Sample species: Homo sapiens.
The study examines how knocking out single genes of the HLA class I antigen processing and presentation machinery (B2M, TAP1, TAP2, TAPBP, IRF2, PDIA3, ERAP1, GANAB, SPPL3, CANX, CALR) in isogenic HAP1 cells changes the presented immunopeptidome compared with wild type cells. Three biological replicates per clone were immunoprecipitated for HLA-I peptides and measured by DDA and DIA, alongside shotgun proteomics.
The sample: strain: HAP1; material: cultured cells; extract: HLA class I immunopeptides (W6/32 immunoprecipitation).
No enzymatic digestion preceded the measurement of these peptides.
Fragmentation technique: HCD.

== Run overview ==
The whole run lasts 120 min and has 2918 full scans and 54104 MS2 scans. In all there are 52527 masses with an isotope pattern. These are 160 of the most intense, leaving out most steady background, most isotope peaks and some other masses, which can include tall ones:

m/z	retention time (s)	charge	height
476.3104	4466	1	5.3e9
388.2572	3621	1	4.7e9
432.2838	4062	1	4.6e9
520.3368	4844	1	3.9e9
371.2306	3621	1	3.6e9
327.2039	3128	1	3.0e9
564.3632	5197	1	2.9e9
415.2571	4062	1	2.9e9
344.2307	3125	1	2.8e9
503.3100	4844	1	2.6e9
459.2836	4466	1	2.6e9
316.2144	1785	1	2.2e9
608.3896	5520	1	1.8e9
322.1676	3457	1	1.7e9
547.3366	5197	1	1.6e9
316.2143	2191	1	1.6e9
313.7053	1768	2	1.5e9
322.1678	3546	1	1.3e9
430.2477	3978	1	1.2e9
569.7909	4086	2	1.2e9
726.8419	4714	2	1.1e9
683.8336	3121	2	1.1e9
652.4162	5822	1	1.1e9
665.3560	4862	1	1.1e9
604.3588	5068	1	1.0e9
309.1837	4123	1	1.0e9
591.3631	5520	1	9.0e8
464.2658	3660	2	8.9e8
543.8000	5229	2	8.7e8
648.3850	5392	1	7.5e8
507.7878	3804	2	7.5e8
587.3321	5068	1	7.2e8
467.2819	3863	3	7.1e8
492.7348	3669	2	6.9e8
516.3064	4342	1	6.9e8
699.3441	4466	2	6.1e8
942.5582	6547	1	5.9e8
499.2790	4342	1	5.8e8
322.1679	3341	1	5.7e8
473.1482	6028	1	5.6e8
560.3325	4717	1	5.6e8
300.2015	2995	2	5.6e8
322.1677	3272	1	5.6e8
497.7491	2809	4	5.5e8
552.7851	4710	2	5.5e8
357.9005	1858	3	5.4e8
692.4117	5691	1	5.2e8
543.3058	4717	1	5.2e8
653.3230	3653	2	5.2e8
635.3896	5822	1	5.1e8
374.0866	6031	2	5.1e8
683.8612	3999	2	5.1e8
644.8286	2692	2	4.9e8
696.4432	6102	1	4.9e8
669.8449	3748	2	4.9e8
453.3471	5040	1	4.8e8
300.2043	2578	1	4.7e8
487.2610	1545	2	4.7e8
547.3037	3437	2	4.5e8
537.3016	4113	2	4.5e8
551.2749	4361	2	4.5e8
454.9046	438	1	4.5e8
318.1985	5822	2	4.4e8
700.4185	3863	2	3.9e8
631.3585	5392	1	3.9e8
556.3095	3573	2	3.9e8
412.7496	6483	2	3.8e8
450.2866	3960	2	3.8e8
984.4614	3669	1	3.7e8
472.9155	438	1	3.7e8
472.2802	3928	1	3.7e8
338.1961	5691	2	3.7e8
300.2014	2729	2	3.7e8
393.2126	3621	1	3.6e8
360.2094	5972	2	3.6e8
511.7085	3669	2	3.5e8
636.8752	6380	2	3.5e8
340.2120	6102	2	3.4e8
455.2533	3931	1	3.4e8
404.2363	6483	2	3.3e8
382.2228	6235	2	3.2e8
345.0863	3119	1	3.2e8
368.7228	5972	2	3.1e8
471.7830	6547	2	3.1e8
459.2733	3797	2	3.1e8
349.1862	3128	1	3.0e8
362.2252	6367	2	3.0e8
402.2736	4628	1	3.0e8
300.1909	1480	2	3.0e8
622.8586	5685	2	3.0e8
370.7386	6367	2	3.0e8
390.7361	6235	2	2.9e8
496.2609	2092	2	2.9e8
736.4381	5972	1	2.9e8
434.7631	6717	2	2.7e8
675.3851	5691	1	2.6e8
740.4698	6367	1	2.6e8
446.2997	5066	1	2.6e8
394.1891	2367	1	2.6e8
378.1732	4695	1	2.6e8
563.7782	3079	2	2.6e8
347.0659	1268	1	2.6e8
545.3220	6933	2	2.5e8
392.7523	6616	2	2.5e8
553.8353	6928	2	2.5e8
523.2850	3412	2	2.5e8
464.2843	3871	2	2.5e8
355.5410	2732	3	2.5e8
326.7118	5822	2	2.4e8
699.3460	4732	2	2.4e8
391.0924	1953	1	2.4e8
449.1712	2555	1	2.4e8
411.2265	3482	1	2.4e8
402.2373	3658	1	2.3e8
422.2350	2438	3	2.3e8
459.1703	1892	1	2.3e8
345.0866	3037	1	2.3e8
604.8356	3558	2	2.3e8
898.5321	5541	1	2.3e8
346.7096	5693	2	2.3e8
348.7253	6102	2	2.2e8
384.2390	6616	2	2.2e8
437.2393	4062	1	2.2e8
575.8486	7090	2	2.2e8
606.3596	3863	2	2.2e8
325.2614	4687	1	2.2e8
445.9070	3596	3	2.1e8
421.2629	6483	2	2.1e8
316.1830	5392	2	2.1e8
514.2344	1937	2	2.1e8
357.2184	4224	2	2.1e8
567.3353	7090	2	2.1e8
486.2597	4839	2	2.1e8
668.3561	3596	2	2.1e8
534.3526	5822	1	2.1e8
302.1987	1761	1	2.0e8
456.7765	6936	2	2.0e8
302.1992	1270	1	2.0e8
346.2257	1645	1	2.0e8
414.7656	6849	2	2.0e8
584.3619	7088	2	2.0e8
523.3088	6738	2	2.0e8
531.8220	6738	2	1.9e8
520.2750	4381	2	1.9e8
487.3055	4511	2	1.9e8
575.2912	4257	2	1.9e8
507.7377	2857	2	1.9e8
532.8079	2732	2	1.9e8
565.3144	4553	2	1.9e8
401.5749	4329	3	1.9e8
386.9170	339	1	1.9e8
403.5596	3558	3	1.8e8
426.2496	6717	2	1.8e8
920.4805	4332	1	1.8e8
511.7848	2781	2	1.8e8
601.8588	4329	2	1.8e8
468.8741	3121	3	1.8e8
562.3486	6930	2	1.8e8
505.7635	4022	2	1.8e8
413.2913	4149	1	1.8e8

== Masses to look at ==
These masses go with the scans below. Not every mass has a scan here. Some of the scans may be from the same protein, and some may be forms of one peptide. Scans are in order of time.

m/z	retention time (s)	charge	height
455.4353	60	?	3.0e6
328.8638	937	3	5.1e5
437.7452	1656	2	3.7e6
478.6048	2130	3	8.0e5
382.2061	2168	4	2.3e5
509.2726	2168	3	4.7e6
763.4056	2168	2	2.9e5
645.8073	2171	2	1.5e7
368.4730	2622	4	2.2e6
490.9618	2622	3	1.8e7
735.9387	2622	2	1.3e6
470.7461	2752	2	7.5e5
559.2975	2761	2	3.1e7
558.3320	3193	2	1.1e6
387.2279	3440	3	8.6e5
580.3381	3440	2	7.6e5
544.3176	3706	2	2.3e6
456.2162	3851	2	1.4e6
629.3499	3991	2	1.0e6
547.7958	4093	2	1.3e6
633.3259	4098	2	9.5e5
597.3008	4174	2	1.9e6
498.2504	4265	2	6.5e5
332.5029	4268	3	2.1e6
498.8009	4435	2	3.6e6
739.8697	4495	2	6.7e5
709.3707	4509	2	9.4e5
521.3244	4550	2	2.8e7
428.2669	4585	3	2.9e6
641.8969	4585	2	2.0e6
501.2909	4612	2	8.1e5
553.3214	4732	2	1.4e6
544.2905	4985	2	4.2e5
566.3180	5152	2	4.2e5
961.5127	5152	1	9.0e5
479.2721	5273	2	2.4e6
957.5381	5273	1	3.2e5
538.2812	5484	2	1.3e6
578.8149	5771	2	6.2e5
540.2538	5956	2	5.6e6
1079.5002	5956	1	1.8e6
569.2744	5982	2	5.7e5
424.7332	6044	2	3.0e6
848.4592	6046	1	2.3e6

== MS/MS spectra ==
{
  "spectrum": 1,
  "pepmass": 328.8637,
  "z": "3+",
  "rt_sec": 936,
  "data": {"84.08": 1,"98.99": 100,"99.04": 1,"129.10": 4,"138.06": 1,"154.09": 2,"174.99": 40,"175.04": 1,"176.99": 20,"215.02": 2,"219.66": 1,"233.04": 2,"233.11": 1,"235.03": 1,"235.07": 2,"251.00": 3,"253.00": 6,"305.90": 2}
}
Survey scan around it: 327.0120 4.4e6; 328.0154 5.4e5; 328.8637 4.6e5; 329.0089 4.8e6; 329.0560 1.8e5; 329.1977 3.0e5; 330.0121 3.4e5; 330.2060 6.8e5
Proposed peptides:
#1 AM[+15.9949]AHKVIKA | low, 60%
#2 something else | low, 40%
From: Exonuclease 1 (EXO1, Q9UQ84), if the peptide is right
What each peak is:
mz,ion
84.08,imm(K-17)

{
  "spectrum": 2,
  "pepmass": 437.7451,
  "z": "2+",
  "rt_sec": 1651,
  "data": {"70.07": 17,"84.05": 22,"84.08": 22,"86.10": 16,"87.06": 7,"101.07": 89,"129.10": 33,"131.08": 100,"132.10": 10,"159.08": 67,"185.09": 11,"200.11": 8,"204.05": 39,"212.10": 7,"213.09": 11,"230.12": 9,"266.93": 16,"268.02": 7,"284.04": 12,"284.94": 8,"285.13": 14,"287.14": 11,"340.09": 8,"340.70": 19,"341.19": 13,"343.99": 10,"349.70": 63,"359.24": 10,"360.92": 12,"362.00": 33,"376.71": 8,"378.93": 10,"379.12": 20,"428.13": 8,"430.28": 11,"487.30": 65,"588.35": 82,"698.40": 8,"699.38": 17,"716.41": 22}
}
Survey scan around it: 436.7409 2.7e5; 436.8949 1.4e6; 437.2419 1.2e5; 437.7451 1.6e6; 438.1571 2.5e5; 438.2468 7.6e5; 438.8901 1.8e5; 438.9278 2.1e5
Proposed peptides:
#1 SAQTGARAL | very high, 99%
From: ATP-dependent RNA helicase DDX54 (DDX54, Q8TDD1)
What each peak is:
mz,ion
131.08,a2
101.07,imm(Q)
588.35,y6
159.08,b2
487.30,y5
349.70,y7-18^2+
84.05,imm(Q-17)
716.41,y7
699.38,y7-17
86.10,imm(L/I)
430.28,y4
287.14,b3
132.10,y1
359.24,y3
230.12,int. QT
698.40,y7-18
200.11,int. AQ
212.10,int. QT-18

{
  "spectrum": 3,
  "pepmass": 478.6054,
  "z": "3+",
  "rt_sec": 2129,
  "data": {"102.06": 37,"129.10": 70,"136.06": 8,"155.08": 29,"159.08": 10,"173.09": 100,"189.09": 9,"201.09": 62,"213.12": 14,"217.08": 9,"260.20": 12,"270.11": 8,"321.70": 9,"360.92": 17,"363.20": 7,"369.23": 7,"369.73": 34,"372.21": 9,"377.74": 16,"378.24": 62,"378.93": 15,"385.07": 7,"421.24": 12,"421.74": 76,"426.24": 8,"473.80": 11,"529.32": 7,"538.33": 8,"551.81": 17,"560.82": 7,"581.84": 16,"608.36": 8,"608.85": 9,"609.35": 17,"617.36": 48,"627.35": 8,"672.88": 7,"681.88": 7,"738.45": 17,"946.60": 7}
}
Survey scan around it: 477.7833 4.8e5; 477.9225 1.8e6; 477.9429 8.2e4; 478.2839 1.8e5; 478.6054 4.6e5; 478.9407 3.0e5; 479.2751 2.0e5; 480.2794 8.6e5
Proposed peptides:
#1 AEASESTEKKLKL | very high, 99%
From: Nucleolar complex protein 3 homolog (NOC3L, Q8WTT2)
What each peak is:
mz,ion
173.09,a2
201.09,b2
617.36,y11^2+
102.06,imm(E)
581.84,y10^2+
260.20,y2
473.80,y8^2+
608.85,y11-17^2+
608.36,y11-18^2+
538.33,y9^2+
946.60,y8
672.88,y12-18^2+
681.88,y12^2+
529.32,y9-18^2+

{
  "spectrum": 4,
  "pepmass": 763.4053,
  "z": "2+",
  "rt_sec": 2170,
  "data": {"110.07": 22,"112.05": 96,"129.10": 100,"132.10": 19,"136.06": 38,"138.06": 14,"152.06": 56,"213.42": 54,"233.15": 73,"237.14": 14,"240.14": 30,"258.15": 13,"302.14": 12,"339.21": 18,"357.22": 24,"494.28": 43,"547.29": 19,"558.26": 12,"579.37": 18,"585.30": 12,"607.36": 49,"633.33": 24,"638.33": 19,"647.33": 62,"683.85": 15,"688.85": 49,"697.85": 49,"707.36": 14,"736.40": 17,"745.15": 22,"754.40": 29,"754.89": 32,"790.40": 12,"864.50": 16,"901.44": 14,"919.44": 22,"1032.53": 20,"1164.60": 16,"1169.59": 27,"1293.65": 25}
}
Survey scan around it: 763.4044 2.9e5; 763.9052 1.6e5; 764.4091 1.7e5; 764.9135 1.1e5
Proposed peptides:
#1 KEVHIEKNDAETL | very high, 99%
From: Condensin complex subunit 3 (NCAPG, Q9BPX3)
What each peak is:
mz,ion
233.15,y2
647.33,b11^2+
697.85,b12^2+
688.85,b12-18^2+
607.36,b5
494.28,b4
754.89,precursor-17^2+
240.14,b2-18
754.40,precursor-18^2+
1169.59,y10
1293.65,b11
357.22,b3
919.44,y8
110.07,imm(H)
1032.53,y9
547.29,b9^2+
132.10,y1
638.33,b11-18^2+
339.21,b3-18
579.37,a5
736.40,b6
864.50,b7
1164.60,b10
901.44,y8-18
237.14,int. VH
258.15,b2
585.30,y10^2+
302.14,int. AET
790.40,y7

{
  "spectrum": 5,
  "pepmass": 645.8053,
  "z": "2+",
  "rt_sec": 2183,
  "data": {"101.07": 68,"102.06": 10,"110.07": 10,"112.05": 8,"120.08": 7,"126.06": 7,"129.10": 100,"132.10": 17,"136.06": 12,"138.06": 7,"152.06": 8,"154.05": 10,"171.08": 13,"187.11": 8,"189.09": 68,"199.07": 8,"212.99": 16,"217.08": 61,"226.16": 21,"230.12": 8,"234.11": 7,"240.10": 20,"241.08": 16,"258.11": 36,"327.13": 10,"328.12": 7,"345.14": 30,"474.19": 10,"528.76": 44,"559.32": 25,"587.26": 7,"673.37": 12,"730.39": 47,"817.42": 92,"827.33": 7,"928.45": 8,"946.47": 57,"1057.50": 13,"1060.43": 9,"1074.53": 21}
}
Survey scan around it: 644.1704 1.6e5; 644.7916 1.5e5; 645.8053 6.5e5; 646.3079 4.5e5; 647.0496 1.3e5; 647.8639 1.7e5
Proposed peptides:
#1 SEQESGNGRDVL | very high, 99%
From: Transformation/transcription domain-associated protein (TRRAP, Q9Y4A5)
What each peak is:
mz,ion
817.42,y8
189.09,a2
101.07,imm(Q)
217.08,b2
946.47,y9
730.39,y7
528.76,y10-18^2+
258.11,int. EQ
345.14,b3
559.32,y5
1074.53,y10
240.10,int. EQ-18
132.10,y1
1057.50,y10-17
673.37,y6
102.06,imm(E)
327.13,b3-18
474.19,b4
1060.43,b10
230.12,int. EQ-28
199.07,b2-18
928.45,y9-18
328.12,b3-17

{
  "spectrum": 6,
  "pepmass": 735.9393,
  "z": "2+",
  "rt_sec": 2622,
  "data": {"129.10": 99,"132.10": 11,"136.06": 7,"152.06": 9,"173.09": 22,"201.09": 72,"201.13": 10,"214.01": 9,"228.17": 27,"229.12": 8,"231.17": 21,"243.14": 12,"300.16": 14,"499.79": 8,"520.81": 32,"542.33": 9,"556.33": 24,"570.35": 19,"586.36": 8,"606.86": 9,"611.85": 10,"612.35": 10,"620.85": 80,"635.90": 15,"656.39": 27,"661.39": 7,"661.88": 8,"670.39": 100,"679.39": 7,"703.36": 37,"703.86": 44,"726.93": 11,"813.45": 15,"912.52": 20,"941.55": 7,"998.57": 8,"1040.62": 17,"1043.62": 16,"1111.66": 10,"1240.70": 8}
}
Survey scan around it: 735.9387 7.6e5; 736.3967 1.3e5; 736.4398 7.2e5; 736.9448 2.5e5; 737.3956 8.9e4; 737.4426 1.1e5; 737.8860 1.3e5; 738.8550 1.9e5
Proposed peptides:
#1 AEVKGKKQELEVL | very high, 99%
From: Kinetochore protein Spc25 (SPC25, Q9HBM1)
What each peak is:
mz,ion
670.39,b12^2+
620.85,b11^2+
201.09,b2
228.17,int. VK
556.33,b10^2+
173.09,a2
231.17,y2
1043.62,y9
635.90,y11^2+
300.16,b3
243.14,int. EL
132.10,y1
726.93,precursor-18^2+
1111.66,b10
612.35,b11-17^2+
611.85,b11-18^2+
201.13,int. EV-28
661.88,b12-17^2+
229.12,int. EV
499.79,b9^2+
586.36,y10^2+
1240.70,b11
998.57,b9
661.39,b12-18^2+

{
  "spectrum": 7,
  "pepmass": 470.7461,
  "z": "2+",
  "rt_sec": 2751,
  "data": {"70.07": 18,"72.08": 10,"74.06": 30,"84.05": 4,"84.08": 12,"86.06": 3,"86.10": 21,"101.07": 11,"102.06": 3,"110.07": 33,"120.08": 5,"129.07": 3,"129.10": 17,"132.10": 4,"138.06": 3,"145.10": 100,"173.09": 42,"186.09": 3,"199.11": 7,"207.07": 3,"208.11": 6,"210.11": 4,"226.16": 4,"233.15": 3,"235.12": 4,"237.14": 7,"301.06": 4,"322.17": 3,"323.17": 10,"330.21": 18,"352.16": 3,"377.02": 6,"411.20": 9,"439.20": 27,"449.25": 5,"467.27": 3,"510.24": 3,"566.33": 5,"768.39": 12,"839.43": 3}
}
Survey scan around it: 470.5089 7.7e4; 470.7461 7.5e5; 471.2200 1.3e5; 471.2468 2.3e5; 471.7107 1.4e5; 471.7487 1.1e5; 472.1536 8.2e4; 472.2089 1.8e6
Proposed peptides:
#1 TASDVHPTL | very high, 99%
From: Mitochondrial brown fat uncoupling protein 1 (UCP1, P25874)
What each peak is:
mz,ion
145.10,a2
173.09,b2
110.07,imm(H)
74.06,a1
439.20,int. SDVH
86.10,imm(L/I)
330.21,y3
70.07,imm(P)
768.39,y7
72.08,imm(V)
199.11,int. PT
237.14,int. VH
566.33,y5
449.25,y4-18
235.12,int. HP
132.10,y1
467.27,y4
233.15,y2
352.16,int. DVH
839.43,y8

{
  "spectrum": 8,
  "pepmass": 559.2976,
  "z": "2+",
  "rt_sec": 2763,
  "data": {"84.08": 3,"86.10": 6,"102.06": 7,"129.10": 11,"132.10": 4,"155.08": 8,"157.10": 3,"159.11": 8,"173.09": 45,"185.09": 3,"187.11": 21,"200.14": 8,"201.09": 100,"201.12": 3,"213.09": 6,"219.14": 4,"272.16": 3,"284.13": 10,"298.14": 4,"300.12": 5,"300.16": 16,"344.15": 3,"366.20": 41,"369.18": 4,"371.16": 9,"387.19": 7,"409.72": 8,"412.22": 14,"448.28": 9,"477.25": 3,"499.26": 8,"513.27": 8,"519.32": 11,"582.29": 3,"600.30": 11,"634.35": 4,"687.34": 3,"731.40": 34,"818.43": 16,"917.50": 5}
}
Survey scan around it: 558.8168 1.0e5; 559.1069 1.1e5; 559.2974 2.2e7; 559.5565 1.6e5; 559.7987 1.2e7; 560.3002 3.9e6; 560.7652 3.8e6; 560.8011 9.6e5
Proposed peptides:
#1 AEVSPDAKTSL | very high, 99%
From: Very large A-kinase anchor protein (CRYBG3, Q68DQ2)
What each peak is:
mz,ion
201.09,b2
173.09,a2
366.20,y7^2+
731.40,y7
187.11,int. VS
300.16,b3
818.43,y8
412.22,int. PDAK
519.32,y5
600.30,int. PDAKTS
284.13,int. PDA
448.28,y4
371.16,int. SPDA
159.11,int. VS-28
513.27,int. PDAKT
200.14,int. AK
409.72,y8^2+
387.19,b4
102.06,imm(E)
86.10,imm(L/I)
213.09,int. PD
917.50,y9
300.12,int. SPD
634.35,y6
132.10,y1
219.14,y2
369.18,b4-18
272.16,a3
201.12,y2-18
185.09,int. SP
157.10,int. SP-28
84.08,imm(K-17)

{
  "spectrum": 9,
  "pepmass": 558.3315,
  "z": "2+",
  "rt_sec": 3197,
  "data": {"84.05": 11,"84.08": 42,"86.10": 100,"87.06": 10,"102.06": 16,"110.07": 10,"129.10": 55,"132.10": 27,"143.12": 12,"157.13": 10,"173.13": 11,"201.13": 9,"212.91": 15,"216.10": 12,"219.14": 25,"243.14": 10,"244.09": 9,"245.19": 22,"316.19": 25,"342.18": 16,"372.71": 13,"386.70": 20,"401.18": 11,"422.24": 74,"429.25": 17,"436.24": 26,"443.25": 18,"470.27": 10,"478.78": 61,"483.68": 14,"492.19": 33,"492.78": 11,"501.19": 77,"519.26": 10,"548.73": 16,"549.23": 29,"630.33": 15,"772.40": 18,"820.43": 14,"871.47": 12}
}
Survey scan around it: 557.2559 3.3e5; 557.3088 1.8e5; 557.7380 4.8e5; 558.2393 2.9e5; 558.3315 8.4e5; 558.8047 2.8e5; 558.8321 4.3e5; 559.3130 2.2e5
Proposed peptides:
#1 REDTKAAVLL | very high, 99%
From: ATP-dependent RNA helicase DDX54 (DDX54, Q8TDD1)
What each peak is:
mz,ion
86.10,imm(L/I)
84.08,imm(K-17)
132.10,y1
436.24,b8^2+
245.19,y2
386.70,b7^2+
772.40,b7
342.18,b6-18^2+
102.06,imm(E)
630.33,b5
871.47,b8
492.78,b9^2+
401.18,b3
84.05,imm(E-18)

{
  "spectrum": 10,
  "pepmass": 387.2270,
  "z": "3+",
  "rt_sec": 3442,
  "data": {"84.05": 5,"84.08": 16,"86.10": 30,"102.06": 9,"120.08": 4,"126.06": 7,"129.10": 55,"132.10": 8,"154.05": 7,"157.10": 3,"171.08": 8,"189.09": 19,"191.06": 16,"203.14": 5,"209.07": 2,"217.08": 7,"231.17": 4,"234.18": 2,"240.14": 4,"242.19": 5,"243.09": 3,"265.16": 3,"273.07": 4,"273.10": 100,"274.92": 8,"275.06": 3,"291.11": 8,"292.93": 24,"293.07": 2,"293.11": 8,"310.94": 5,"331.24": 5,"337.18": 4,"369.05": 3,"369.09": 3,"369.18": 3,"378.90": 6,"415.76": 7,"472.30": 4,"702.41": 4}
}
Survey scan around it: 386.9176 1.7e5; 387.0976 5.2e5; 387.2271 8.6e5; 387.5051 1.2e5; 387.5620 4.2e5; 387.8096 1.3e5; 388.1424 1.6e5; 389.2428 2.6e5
Proposed peptides:
#1 SELKEEIKAL | very high, 99%
From: Condensin complex subunit 3 (NCAPG, Q9BPX3)
What each peak is:
mz,ion
86.10,imm(L/I)
189.09,a2
84.08,imm(K-17)
102.06,imm(E)
132.10,y1
217.08,b2
415.76,y7^2+
84.05,imm(E-18)
203.14,y2
331.24,y3
702.41,y6
472.30,y8^2+

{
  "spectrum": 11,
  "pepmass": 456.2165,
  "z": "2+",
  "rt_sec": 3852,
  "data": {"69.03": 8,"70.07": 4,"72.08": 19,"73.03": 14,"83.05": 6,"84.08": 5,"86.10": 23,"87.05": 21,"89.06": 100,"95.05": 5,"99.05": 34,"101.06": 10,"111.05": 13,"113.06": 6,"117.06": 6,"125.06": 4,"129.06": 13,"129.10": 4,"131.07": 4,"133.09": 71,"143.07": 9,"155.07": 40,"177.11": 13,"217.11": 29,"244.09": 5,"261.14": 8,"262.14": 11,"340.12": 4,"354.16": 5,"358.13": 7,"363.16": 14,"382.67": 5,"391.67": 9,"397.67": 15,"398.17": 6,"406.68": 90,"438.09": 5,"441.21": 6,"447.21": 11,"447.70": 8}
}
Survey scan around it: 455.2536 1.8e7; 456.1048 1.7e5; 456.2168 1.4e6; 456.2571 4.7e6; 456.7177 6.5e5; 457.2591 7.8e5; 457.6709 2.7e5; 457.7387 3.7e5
Proposed peptides: none found

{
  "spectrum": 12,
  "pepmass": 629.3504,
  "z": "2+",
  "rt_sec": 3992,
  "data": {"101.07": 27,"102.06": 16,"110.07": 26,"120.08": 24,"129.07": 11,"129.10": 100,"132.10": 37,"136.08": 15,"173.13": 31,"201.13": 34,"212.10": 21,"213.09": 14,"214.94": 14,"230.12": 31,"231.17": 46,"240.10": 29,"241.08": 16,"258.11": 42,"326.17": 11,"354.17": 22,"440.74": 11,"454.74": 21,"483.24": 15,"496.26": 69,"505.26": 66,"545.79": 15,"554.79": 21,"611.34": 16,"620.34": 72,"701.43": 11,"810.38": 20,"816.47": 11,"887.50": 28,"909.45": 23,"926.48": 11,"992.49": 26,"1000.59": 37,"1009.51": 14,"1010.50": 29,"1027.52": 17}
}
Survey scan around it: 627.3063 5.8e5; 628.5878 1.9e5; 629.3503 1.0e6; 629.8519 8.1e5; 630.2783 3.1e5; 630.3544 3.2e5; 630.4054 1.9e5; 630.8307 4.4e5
Proposed peptides:
#1 QELADRNVTVL | very high, 99%
From: Origin recognition complex subunit 5 (ORC5, O43913)
What each peak is:
mz,ion
620.34,precursor-18^2+
505.26,b9-18^2+
231.17,y2
258.11,b2
132.10,y1
1000.59,y9
201.13,int. VT
230.12,a2
173.13,int. VT-28
1010.50,b9-17
240.10,b2-18
887.50,y8
101.07,a1
909.45,b8-17
354.17,b3-17
554.79,b10-18^2+
454.74,b8-18^2+
810.38,b7-17
1027.52,b9
241.08,b2-17
102.06,imm(E)
1009.51,b9-18
926.48,b8
816.47,y7
701.43,y6

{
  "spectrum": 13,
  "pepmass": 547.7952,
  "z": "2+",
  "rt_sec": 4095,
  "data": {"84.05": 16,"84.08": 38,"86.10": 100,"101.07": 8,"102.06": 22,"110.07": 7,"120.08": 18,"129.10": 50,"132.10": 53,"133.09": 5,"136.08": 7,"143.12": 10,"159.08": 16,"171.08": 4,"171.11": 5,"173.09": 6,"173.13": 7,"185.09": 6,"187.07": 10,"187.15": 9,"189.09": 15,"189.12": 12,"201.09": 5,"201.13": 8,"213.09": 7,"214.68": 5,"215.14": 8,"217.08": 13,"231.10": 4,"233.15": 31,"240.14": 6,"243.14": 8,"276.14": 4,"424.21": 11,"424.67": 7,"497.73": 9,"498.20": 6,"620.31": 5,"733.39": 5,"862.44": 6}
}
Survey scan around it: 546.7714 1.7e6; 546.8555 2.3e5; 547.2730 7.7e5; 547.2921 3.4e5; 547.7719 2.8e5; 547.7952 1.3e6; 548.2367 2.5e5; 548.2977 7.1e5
Proposed peptides:
#1 KEFQSLETL | high, 95%
From: Leucine-rich repeats and immunoglobulin-like domains protein 3 (LRIG3, Q6UXM1)
What each peak is:
mz,ion
86.10,imm(L/I)
132.10,y1
84.08,imm(K-17)
233.15,y2
102.06,imm(E)
120.08,imm(F)
84.05,imm(E-18)
201.13,int. SL
215.14,y2-18
101.07,imm(Q)
243.14,int. LE
213.09,int. ET-18
173.13,int. SL-28
862.44,b7
240.14,b2-18
733.39,b6
620.31,b5
231.10,int. ET
276.14,int. FQ

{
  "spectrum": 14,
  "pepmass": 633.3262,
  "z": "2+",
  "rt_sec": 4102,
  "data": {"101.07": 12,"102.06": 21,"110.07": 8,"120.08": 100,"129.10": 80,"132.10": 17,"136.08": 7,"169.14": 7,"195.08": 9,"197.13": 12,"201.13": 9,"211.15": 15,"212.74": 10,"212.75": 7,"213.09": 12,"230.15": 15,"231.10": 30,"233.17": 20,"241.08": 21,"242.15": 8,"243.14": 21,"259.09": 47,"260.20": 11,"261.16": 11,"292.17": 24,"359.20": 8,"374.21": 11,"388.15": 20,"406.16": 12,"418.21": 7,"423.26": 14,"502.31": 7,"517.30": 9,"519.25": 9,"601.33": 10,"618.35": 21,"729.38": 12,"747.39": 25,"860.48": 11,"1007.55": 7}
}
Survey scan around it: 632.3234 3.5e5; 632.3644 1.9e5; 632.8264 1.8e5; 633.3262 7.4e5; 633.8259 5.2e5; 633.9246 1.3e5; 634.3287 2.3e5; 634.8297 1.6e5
Proposed peptides:
#1 EEFLETKEQL | very high, 99%
From: Glutathione S-transferase A4 (GSTA4, O15217)
What each peak is:
mz,ion
120.08,imm(F)
259.09,b2
231.10,a2
747.39,y6
243.14,y2-17
241.08,b2-18
618.35,y5
102.06,a1
388.15,b3-18
233.17,int. FL-28
132.10,y1
230.15,int. TK
729.38,y6-18
406.16,b3
101.07,imm(Q)
261.16,int. FL
860.48,y7
601.33,y5-17
519.25,b4
517.30,y4
242.15,y2-18
359.20,int. ETK
1007.55,y8

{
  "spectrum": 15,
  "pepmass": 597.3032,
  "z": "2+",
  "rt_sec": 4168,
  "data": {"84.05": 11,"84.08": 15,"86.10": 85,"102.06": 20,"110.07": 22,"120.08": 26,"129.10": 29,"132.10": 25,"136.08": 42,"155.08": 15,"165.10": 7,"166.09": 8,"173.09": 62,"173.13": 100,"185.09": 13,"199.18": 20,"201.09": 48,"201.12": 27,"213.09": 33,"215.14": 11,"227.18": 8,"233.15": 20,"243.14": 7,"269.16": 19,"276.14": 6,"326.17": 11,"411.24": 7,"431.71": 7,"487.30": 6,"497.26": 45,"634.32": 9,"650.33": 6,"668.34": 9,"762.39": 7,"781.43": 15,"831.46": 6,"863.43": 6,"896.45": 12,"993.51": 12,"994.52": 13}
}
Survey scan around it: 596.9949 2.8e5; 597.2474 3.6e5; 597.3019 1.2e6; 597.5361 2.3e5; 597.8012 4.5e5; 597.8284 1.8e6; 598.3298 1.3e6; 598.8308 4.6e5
Proposed peptides:
#1 AEPDLEQAAHL | high, 90%
From: Translational activator of cytochrome c oxidase 1 (TACO1, Q9BSH4)
What each peak is:
mz,ion
86.10,imm(L/I)
173.09,a2
201.09,b2
497.26,y9^2+
213.09,int. PD
132.10,y1
110.07,imm(H)
102.06,imm(E)
269.16,y2
781.43,y7
994.52,y9 isotope
185.09,int. PD-28
896.45,y8
993.51,y9
84.05,imm(E-18)
326.17,int. PDL
215.14,int. LE-28
668.34,y6
243.14,int. LE
411.24,y4
650.33,y6-18

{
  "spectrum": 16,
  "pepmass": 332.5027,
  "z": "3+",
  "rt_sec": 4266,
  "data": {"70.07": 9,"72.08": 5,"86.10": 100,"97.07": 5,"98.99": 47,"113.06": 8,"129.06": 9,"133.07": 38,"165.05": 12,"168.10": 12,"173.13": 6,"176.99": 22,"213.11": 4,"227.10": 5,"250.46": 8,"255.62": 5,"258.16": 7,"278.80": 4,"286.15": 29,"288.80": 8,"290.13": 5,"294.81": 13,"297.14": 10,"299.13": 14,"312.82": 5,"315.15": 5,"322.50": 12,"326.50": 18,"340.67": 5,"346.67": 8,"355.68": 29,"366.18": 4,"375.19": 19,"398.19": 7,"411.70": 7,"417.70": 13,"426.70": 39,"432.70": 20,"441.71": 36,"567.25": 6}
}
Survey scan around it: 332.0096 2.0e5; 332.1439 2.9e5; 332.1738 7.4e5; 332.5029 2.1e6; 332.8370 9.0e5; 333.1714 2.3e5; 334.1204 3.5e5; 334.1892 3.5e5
Proposed peptides:
#1 RELSM[+15.9949]GSSL | high, 90%
From: Leucine-rich repeat-containing protein 14 (LRRC14, Q15048)
What each peak is:
mz,ion
86.10,imm(L/I)
286.15,b2
432.70,b8^2+
326.50,precursor-18^3+
258.16,a2

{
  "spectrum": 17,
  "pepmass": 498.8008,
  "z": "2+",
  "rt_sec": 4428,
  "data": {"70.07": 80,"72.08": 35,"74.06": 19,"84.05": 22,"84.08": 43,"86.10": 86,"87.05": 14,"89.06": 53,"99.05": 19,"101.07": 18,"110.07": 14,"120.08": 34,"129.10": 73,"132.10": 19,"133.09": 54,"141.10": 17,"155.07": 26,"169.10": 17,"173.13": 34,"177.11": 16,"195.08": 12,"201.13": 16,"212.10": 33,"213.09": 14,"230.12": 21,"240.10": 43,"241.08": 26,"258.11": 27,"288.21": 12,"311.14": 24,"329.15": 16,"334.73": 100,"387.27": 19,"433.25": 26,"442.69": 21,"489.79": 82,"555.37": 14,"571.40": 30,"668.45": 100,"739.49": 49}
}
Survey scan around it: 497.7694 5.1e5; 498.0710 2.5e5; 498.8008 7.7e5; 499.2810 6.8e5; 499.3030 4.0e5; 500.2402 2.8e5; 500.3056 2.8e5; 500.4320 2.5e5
Proposed peptides:
#1 QEAPALVRL | very high, 99%
From: AP-5 complex subunit beta-1 (AP5B1, Q2VPB7)
What each peak is:
mz,ion
334.73,y6^2+
668.45,y6
86.10,imm(L/I)
489.79,precursor-18^2+
70.07,imm(P)
739.49,y7
240.10,b2-18
72.08,imm(V)
571.40,y5
258.11,b2
433.25,b8^2+
241.08,b2-17
311.14,b3-18
84.05,imm(E-18)
230.12,a2
387.27,y3
132.10,y1
101.07,a1
169.10,int. AP
141.10,int. AP-28
329.15,b3
288.21,y2

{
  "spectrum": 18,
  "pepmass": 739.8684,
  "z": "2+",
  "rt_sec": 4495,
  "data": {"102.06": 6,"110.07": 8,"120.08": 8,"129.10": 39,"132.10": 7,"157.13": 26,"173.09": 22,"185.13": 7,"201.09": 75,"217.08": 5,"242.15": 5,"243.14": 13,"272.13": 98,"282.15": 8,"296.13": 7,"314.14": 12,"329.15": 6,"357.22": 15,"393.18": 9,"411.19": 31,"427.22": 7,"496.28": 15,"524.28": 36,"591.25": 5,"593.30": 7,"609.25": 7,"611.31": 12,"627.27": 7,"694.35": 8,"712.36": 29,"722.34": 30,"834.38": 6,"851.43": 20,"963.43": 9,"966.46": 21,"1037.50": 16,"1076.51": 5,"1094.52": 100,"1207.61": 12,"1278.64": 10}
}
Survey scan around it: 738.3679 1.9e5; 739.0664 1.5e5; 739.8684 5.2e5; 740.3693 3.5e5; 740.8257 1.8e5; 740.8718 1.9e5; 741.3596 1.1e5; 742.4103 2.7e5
Proposed peptides:
#1 AEAIGADSARFEEL | very high, 99%
From: PIH1 domain-containing protein 1 (PIH1D1, Q9NWS0)
What each peak is:
mz,ion
1094.52,y10
272.13,b3
201.09,b2
157.13,int. AI-28
173.09,a2
966.46,y8
851.43,y7
1037.50,y9
243.14,y2-18
1207.61,y11
1278.64,y12
120.08,imm(F)
132.10,y1
185.13,int. AI
102.06,imm(E)
1076.51,y10-18
242.15,int. AIG

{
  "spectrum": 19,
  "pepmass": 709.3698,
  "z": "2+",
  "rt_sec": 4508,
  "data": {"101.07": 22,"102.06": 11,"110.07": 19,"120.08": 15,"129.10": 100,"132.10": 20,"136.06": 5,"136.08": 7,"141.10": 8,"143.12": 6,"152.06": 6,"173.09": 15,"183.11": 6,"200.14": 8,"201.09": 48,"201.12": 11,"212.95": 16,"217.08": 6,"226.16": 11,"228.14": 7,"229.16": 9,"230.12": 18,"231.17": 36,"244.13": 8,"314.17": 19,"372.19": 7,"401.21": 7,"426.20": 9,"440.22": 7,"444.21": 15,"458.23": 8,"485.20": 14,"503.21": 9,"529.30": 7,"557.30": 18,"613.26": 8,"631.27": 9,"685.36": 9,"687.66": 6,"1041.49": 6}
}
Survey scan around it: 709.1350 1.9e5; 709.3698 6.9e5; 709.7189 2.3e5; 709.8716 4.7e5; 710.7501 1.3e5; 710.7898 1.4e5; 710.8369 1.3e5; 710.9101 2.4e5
Proposed peptides:
#1 AEISGVQGSETQVL | very high, 99%
From: EH domain-binding protein 1-like protein 1 (EHBP1L1, Q8N3D4)
What each peak is:
mz,ion
201.09,b2
231.17,y2
101.07,imm(Q)
132.10,y1
314.17,b3
557.30,b6
173.09,a2
102.06,imm(E)
685.36,b7
458.23,b5
244.13,int. SGV
529.30,a6
440.22,b5-18
372.19,int. SGVQ
401.21,b4
1041.49,b11-18

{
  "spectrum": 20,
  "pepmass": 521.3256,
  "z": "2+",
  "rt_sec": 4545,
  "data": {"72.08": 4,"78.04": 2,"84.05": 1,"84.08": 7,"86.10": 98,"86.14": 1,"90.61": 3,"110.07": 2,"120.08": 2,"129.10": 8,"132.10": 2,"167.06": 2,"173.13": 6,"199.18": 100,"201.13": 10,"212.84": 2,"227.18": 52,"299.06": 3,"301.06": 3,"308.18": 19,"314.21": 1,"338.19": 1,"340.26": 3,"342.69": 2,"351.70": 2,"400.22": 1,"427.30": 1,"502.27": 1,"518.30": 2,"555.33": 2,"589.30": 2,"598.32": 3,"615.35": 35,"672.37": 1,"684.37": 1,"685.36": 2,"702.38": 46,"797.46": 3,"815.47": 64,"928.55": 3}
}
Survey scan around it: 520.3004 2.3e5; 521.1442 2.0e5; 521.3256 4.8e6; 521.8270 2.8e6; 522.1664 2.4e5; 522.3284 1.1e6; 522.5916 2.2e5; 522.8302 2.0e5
Proposed peptides:
#1 LILSPTREL | moderate, 70%
#2 LIISPTREL | very low, 25%
The I/L forms fit the peaks equally well.
From: ATP-dependent RNA helicase DDX54 (DDX54, Q8TDD1) (or a close relative)
What each peak is for the first candidate:
mz,ion
199.18,a2
86.10,imm(L/I)
815.47,y7
227.18,b2
702.38,y6
615.35,y5
308.18,y5^2+
201.13,int. LS
173.13,int. LS-28
797.46,y7-18
928.55,y8
340.26,b3
598.32,y5-17
351.70,y6^2+
518.30,y4
132.10,y1
342.69,y6-18^2+
685.36,y6-17
684.37,y6-18
314.21,int. ILS
427.30,b4
84.05,imm(E-18)
400.22,y3-17

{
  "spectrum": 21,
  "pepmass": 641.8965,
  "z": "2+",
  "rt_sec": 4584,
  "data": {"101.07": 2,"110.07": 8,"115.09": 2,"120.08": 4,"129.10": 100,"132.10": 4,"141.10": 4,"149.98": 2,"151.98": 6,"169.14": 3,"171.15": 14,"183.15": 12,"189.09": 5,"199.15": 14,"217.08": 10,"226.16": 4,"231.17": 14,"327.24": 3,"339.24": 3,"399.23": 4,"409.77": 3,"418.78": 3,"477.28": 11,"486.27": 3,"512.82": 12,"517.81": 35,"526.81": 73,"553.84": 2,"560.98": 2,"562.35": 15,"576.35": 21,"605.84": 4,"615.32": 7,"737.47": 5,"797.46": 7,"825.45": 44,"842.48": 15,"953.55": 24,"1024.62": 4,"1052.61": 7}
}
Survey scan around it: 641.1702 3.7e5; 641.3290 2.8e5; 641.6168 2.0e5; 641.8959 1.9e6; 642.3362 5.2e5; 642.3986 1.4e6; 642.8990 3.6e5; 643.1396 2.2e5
Proposed peptides:
#1 SELREPLKVVL | very high, 99%
From: AP-5 complex subunit beta-1 (AP5B1, Q2VPB7)
What each peak is:
mz,ion
526.81,b9^2+
825.45,b7
517.81,b9-18^2+
953.55,b8
576.35,b10^2+
231.17,y2
171.15,int. VV-28
199.15,int. VV
477.28,b8^2+
217.08,b2
615.32,b5
797.46,a7
1052.61,b9
189.09,a2
399.23,int. ELR
1024.62,a9
132.10,y1
327.24,int. KVV
339.24,int. PLK
486.27,b4

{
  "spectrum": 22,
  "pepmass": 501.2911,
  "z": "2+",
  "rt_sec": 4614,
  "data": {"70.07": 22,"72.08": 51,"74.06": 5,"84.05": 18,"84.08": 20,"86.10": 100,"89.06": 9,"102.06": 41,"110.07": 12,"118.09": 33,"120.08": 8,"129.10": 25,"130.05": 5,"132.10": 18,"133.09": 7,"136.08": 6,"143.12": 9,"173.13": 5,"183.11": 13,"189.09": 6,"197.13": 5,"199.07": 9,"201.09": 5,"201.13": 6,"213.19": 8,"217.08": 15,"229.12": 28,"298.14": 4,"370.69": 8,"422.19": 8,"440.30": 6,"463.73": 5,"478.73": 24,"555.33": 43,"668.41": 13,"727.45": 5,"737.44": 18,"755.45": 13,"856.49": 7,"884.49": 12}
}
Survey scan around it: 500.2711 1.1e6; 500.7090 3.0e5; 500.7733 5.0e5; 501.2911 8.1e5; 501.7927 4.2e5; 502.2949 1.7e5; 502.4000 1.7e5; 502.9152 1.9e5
Proposed peptides:
#1 RLAVDLSEV | very high, 99%
From: Transformation/transcription domain-associated protein (TRRAP, Q9Y4A5)
What each peak is:
mz,ion
86.10,imm(L/I)
72.08,imm(V)
555.33,b5
102.06,imm(E)
118.09,y1
229.12,y2-18
737.44,b7-18
84.05,imm(E-18)
217.08,int. SE
668.41,b6
183.11,int. LS-18
755.45,b7
884.49,b8
199.07,int. SE-18
856.49,a8
201.13,int. LS
189.09,int. SE-28
440.30,b4
173.13,int. LS-28
727.45,a7

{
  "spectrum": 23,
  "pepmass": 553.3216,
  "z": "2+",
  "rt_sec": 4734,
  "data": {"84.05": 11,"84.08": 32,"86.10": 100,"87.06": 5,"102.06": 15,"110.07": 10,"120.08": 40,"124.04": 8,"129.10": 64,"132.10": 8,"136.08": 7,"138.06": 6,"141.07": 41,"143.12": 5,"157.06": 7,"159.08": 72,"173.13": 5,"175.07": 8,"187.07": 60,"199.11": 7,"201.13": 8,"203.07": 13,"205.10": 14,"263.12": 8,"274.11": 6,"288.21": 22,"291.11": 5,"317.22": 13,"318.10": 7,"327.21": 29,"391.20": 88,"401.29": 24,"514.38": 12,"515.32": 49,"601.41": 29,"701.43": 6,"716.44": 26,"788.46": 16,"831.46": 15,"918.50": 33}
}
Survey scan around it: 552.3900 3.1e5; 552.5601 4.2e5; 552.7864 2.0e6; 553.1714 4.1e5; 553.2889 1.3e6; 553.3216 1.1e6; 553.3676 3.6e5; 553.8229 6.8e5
Proposed peptides:
#1 FGISSVPTKGL | very high, 99%
From: SAP domain-containing ribonucleoprotein (SARNP, P82979)
What each peak is:
mz,ion
86.10,imm(L/I)
515.32,y5
120.08,imm(F)
84.08,imm(K-17)
327.21,int. PTK
788.46,y8
205.10,b2
317.22,y3
132.10,y1
701.43,y7
Probable second peptide in the scan: GESDDSILRL (2+), giving b2 187.07, b3 274.11, y2 288.21, y3 401.29, y4 514.38, y5 601.41, y6 716.44, y7 831.46, y8 918.50

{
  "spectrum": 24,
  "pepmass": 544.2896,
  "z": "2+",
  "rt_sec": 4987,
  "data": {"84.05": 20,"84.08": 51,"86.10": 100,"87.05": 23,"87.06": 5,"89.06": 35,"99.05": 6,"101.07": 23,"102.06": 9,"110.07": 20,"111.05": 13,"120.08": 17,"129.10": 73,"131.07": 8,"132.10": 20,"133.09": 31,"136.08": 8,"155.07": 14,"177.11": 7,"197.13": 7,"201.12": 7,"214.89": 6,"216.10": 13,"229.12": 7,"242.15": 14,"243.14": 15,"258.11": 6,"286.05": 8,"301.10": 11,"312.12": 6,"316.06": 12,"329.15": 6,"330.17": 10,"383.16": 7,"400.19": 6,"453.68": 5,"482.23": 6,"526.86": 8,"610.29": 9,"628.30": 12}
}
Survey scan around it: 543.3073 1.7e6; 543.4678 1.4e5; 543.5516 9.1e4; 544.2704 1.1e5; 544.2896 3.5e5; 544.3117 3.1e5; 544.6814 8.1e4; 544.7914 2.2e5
Proposed peptides:
#1 QEAAVELSQL | very high, 99%
From: Putative cytochrome b-c1 complex subunit Rieske-like protein 1 (UQCRFS1P1, P0C7P4) (or a close relative)
What each peak is:
mz,ion
86.10,imm(L/I)
101.07,a1
132.10,y1
84.05,imm(E-18)
243.14,y2-17
242.15,y2-18
628.30,b6
330.17,y3-17
610.29,b6-18
102.06,imm(E)
383.16,b4-17
329.15,b3
312.12,b3-17
258.11,b2
400.19,b4
482.23,b5-17

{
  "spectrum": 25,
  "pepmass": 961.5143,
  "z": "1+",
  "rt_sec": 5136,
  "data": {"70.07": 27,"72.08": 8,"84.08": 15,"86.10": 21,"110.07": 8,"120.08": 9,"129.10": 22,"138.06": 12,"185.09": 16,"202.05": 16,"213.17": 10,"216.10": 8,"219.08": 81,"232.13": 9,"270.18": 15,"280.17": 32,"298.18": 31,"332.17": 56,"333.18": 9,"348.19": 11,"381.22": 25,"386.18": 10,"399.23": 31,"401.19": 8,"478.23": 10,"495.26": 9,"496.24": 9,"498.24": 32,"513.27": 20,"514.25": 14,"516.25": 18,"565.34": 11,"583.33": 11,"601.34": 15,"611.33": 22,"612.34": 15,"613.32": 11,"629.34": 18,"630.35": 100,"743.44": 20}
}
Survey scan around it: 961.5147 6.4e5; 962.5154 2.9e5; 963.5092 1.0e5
Proposed peptides:
#1 AM[+15.9949]LPSITNV | very high, 99%
From: Transformation/transcription domain-associated protein (TRRAP, Q9Y4A5)
What each peak is:
mz,ion
630.35,y6
219.08,b2
332.17,b3
280.17,int. LPS-18
498.24,b5-18
298.18,int. LPS
399.23,int. PSIT
70.07,imm(P)
611.33,b6-18
86.10,imm(L/I)
513.27,int. PSITN
743.44,y7
629.34,b6
516.25,b5
185.09,int. PS
612.34,y6-18
601.34,a6
565.34,b6-64
613.32,y6-17
232.13,y2
333.18,y3
72.08,imm(V)
216.10,int. TN

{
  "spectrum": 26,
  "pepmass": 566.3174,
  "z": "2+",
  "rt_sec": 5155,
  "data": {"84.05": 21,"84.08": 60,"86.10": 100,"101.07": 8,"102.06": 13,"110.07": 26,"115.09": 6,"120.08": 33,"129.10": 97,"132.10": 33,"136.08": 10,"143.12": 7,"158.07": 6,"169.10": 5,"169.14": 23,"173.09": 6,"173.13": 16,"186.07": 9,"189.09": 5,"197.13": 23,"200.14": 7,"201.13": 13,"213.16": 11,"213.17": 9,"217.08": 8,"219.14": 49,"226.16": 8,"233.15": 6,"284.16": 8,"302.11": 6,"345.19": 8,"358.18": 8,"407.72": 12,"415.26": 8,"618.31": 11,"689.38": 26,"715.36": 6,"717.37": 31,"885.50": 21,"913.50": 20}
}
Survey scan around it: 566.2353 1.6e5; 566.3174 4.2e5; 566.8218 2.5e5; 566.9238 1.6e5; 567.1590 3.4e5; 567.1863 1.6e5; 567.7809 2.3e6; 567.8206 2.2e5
Proposed peptides:
#1 AERFNVPVSL | high, 95%
From: SAP domain-containing ribonucleoprotein (SARNP, P82979)
What each peak is:
mz,ion
86.10,imm(L/I)
219.14,y2
120.08,imm(F)
132.10,y1
717.37,b6
689.38,a6
197.13,int. VP
169.14,int. VP-28
84.05,imm(E-18)
885.50,a8
913.50,b8
201.13,y2-18
102.06,imm(E)
407.72,b7^2+
618.31,b5
415.26,y4
284.16,int. PVS
173.09,a2

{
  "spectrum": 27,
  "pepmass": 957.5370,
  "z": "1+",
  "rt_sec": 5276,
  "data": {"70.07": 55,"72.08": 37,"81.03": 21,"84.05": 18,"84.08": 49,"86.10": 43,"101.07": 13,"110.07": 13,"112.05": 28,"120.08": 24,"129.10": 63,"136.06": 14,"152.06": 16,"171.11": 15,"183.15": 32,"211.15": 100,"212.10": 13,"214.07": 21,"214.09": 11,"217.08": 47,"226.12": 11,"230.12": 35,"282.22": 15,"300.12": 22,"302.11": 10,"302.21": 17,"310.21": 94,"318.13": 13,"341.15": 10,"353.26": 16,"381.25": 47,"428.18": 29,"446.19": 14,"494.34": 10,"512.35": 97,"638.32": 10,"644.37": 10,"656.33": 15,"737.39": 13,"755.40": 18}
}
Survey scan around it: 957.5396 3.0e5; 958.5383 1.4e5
Proposed peptides:
#1 SETQPLVAL | very high, 99%
From: Ras-related protein Rab-28 (RAB28, P51157)
What each peak is:
mz,ion
512.35,y5
310.21,int. PLV
70.07,imm(P)
381.25,int. PLVA
217.08,b2
86.10,imm(L/I)
72.08,imm(V)
428.18,b4-18
755.40,b7
84.05,imm(E-18)
302.21,y3
656.33,b6
446.19,b4
318.13,b3
737.39,b7-18
101.07,imm(Q)
638.32,b6-18

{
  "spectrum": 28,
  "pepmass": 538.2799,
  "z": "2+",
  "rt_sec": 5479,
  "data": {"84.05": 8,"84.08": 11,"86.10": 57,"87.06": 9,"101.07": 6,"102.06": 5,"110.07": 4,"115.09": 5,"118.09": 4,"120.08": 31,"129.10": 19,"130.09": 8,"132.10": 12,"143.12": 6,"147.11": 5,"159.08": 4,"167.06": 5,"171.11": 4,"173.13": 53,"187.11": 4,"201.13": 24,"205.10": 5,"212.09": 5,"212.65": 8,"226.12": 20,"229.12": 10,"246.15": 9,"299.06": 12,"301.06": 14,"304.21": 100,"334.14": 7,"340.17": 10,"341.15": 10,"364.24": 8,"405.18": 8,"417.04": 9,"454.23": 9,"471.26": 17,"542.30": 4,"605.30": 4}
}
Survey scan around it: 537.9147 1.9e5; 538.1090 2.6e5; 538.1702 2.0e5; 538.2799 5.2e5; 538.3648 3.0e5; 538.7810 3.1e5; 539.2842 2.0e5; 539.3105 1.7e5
Proposed peptides:
#1 SLFGEAPQNL | high, 90%
#2 FGEASLQGPGL | very low, 10%
Another sequence also explains some of the peaks.
From: Ubiquitin carboxyl-terminal hydrolase 9X (USP9X, Q93008)
What each peak is for the first candidate:
mz,ion
86.10,imm(L/I)
173.13,a2
120.08,imm(F)
201.13,b2
226.12,int. PQ
471.26,y4
132.10,y1
340.17,int. PQN
229.12,y2-17
87.06,imm(N)
454.23,y4-17
246.15,y2
84.05,imm(E-18)
405.18,int. FGEA
334.14,int. FGE
101.07,imm(Q)
205.10,int. FG
102.06,imm(E)
542.30,y5
605.30,b6

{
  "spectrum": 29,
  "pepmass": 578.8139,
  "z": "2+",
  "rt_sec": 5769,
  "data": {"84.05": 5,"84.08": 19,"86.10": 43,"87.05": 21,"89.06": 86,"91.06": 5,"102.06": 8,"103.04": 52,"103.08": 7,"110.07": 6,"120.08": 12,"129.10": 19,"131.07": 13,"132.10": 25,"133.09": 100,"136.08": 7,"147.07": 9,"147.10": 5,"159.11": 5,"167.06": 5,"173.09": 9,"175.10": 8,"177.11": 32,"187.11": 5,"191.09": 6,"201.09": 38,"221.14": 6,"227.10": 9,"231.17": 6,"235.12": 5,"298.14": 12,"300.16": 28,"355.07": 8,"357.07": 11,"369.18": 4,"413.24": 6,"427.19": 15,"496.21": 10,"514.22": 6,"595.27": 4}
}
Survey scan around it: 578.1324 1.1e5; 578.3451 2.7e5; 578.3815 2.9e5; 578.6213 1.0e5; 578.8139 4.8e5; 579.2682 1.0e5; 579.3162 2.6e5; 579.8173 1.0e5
Proposed peptides:
#1 AEVLPEAESVL | very high, 99%
From: Laminin subunit gamma-3 (LAMC3, Q9Y6N6)
What each peak is:
mz,ion
86.10,imm(L/I)
201.09,b2
300.16,b3
132.10,y1
427.19,int. PEAE
298.14,int. PEA
173.09,a2
102.06,imm(E)
514.22,int. PEAES
413.24,b4
231.17,y2
84.05,imm(E-18)

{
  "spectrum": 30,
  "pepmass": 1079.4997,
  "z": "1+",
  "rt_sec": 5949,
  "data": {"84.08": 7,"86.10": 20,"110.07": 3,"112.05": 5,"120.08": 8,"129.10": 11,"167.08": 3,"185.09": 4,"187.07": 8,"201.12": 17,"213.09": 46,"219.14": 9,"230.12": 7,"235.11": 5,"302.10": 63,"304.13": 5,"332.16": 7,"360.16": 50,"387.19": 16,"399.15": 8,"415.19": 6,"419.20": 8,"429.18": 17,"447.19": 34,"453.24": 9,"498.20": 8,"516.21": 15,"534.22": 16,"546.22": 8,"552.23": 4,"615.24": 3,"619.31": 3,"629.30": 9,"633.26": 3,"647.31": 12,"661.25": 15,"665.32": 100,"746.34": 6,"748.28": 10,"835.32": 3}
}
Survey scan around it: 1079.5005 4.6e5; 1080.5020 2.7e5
Proposed peptides:
#1 GEDIPDFSSL | very high, 99%
From: Nuclear distribution protein nudE-like 1 (NDEL1, Q9GZM8)
What each peak is:
mz,ion
665.32,y6
302.10,b3
360.16,int. PDF
447.19,int. PDFS
86.10,imm(L/I)
201.12,y2-18
387.19,a4
534.22,int. PDFSS
647.31,y6-18
453.24,y4
219.14,y2
187.07,b2
120.08,imm(F)
415.19,b4

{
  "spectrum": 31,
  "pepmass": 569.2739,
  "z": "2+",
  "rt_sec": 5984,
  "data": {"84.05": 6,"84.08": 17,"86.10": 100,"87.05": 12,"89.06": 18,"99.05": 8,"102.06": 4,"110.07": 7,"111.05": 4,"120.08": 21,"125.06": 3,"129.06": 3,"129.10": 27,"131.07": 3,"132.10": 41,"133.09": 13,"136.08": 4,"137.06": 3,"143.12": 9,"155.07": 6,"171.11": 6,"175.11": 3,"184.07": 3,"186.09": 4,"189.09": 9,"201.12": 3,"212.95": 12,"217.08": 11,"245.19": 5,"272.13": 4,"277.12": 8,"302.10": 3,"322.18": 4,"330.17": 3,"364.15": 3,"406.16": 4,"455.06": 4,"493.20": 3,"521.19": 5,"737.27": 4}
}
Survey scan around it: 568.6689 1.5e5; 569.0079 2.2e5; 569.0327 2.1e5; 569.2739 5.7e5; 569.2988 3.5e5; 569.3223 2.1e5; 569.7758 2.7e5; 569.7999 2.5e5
Proposed peptides:
#1 SEFEEDVGLL | very high, 99%
From: Protein LTV1 homolog (LTV1, Q96GA3)
What each peak is:
mz,ion
86.10,imm(L/I)
132.10,y1
120.08,imm(F)
217.08,b2
143.12,int. GL-28
189.09,a2
277.12,int. EF
84.05,imm(E-18)
171.11,int. GL
245.19,y2
521.19,int. FEED
737.27,b6
102.06,imm(E)
406.16,int. EFE
272.13,int. DVG
364.15,b3
493.20,b4

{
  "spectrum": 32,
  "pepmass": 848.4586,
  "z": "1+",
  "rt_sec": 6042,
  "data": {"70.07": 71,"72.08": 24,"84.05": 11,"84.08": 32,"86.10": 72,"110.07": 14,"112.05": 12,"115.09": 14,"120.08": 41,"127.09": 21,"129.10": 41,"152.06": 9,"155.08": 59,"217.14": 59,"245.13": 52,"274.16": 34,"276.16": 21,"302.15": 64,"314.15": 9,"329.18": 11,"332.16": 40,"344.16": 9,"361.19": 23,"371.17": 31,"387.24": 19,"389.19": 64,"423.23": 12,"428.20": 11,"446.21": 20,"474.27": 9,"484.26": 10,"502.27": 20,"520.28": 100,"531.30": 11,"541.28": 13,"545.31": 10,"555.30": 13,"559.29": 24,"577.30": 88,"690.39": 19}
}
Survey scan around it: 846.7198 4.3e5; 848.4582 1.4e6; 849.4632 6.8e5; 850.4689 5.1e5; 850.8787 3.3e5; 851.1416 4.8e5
Proposed peptides:
#1 SAIGPFSGL | very high, 99%
From: KRR1 small subunit processome component homolog (KRR1, Q13601)
What each peak is:
mz,ion
520.28,y5
577.30,y6
86.10,imm(L/I)
70.07,imm(P)
302.15,int. GPF
389.19,int. GPFS
217.14,int. PF-28
155.08,int. GP
245.13,int. PF
120.08,imm(F)
332.16,int. PFS
559.29,y6-18
127.09,int. GP-28
276.16,y3
502.27,y5-18
690.39,y7
555.30,b6-18
423.23,y4
329.18,b4
314.15,int. PFS-18

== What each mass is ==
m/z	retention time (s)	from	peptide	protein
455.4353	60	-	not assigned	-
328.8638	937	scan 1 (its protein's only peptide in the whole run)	AM[+15.9949]AHKVIKA (uncertain)	EXO1, if the peptide is right (rests on one peptide)
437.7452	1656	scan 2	SAQTGARAL	DDX54
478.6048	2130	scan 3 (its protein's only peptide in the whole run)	AEASESTEKKLKL	NOC3L (rests on one peptide)
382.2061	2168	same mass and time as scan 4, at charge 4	KEVHIEKNDAETL	NCAPG
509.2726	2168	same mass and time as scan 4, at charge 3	KEVHIEKNDAETL	NCAPG
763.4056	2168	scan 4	KEVHIEKNDAETL	NCAPG
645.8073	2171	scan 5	SEQESGNGRDVL	TRRAP
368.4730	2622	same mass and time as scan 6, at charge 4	AEVKGKKQELEVL	SPC25
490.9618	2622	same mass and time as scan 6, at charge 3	AEVKGKKQELEVL	SPC25
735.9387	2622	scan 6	AEVKGKKQELEVL	SPC25
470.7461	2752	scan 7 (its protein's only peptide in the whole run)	TASDVHPTL	UCP1 (rests on one peptide)
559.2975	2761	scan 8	AEVSPDAKTSL	CRYBG3
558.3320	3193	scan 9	REDTKAAVLL	DDX54
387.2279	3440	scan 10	SELKEEIKAL	NCAPG
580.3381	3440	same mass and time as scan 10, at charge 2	SELKEEIKAL	NCAPG
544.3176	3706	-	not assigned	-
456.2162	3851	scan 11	not assigned	-
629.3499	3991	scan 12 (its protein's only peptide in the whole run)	QELADRNVTVL	ORC5 (rests on one peptide)
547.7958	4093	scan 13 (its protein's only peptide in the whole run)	KEFQSLETL	LRIG3 (rests on one peptide)
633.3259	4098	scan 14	EEFLETKEQL	GSTA4
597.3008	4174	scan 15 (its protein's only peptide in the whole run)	AEPDLEQAAHL	TACO1 (rests on one peptide)
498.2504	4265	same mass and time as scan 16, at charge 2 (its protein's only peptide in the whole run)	RELSM[+15.9949]GSSL	LRRC14 (rests on one peptide)
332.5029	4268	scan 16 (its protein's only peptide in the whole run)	RELSM[+15.9949]GSSL	LRRC14 (rests on one peptide)
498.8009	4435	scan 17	QEAPALVRL	AP5B1
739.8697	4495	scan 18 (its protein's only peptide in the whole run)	AEAIGADSARFEEL	PIH1D1 (rests on one peptide)
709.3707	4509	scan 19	AEISGVQGSETQVL	EHBP1L1
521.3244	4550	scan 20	LILSPTREL (I or L uncertain)	DDX54 (or a close relative)
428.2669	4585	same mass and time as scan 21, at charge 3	SELREPLKVVL	AP5B1
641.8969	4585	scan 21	SELREPLKVVL	AP5B1
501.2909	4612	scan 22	RLAVDLSEV	TRRAP
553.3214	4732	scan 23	FGISSVPTKGL	SARNP
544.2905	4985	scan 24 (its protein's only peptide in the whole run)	QEAAVELSQL	UQCRFS1P1 (or a close relative) (rests on one peptide)
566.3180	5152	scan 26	AERFNVPVSL	SARNP
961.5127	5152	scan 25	AM[+15.9949]LPSITNV	TRRAP
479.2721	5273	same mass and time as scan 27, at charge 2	SETQPLVAL	RAB28
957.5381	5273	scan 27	SETQPLVAL	RAB28
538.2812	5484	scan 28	SLFGEAPQNL	USP9X
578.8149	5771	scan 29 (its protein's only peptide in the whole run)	AEVLPEAESVL	LAMC3 (rests on one peptide)
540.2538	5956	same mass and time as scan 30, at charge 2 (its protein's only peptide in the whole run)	GEDIPDFSSL	NDEL1 (rests on one peptide)
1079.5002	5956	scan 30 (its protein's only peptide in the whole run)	GEDIPDFSSL	NDEL1 (rests on one peptide)
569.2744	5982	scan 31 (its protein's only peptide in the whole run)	SEFEEDVGLL	LTV1 (rests on one peptide)
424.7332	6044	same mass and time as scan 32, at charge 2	SAIGPFSGL	KRR1
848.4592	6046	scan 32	SAIGPFSGL	KRR1

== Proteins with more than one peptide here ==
- Scans 2, 9 and 20: 3 peptides of ATP-dependent RNA helicase DDX54 (DDX54, Q8TDD1). These scans cover residues 162-178 and 319-328 of its 881 residues. 1 of the peptides could also come from a close relative.
- Scans 4 and 10: 2 peptides of Condensin complex subunit 3 (NCAPG, Q9BPX3). These scans cover residues 519-528 and 545-557 of its 1015 residues.
- Scans 5, 22 and 25: 3 peptides of Transformation/transcription domain-associated protein (TRRAP, Q9Y4A5). These scans cover residues 434-445, 2004-2012 and 2516-2524 of its 3859 residues.
- Scans 17 and 21: 2 peptides of AP-5 complex subunit beta-1 (AP5B1, Q2VPB7). These scans cover residues 513-523 and 658-666 of its 878 residues.
- Scans 23 and 26: 2 peptides of SAP domain-containing ribonucleoprotein (SARNP, P82979). These scans cover residues 107-116 and 127-137 of its 210 residues.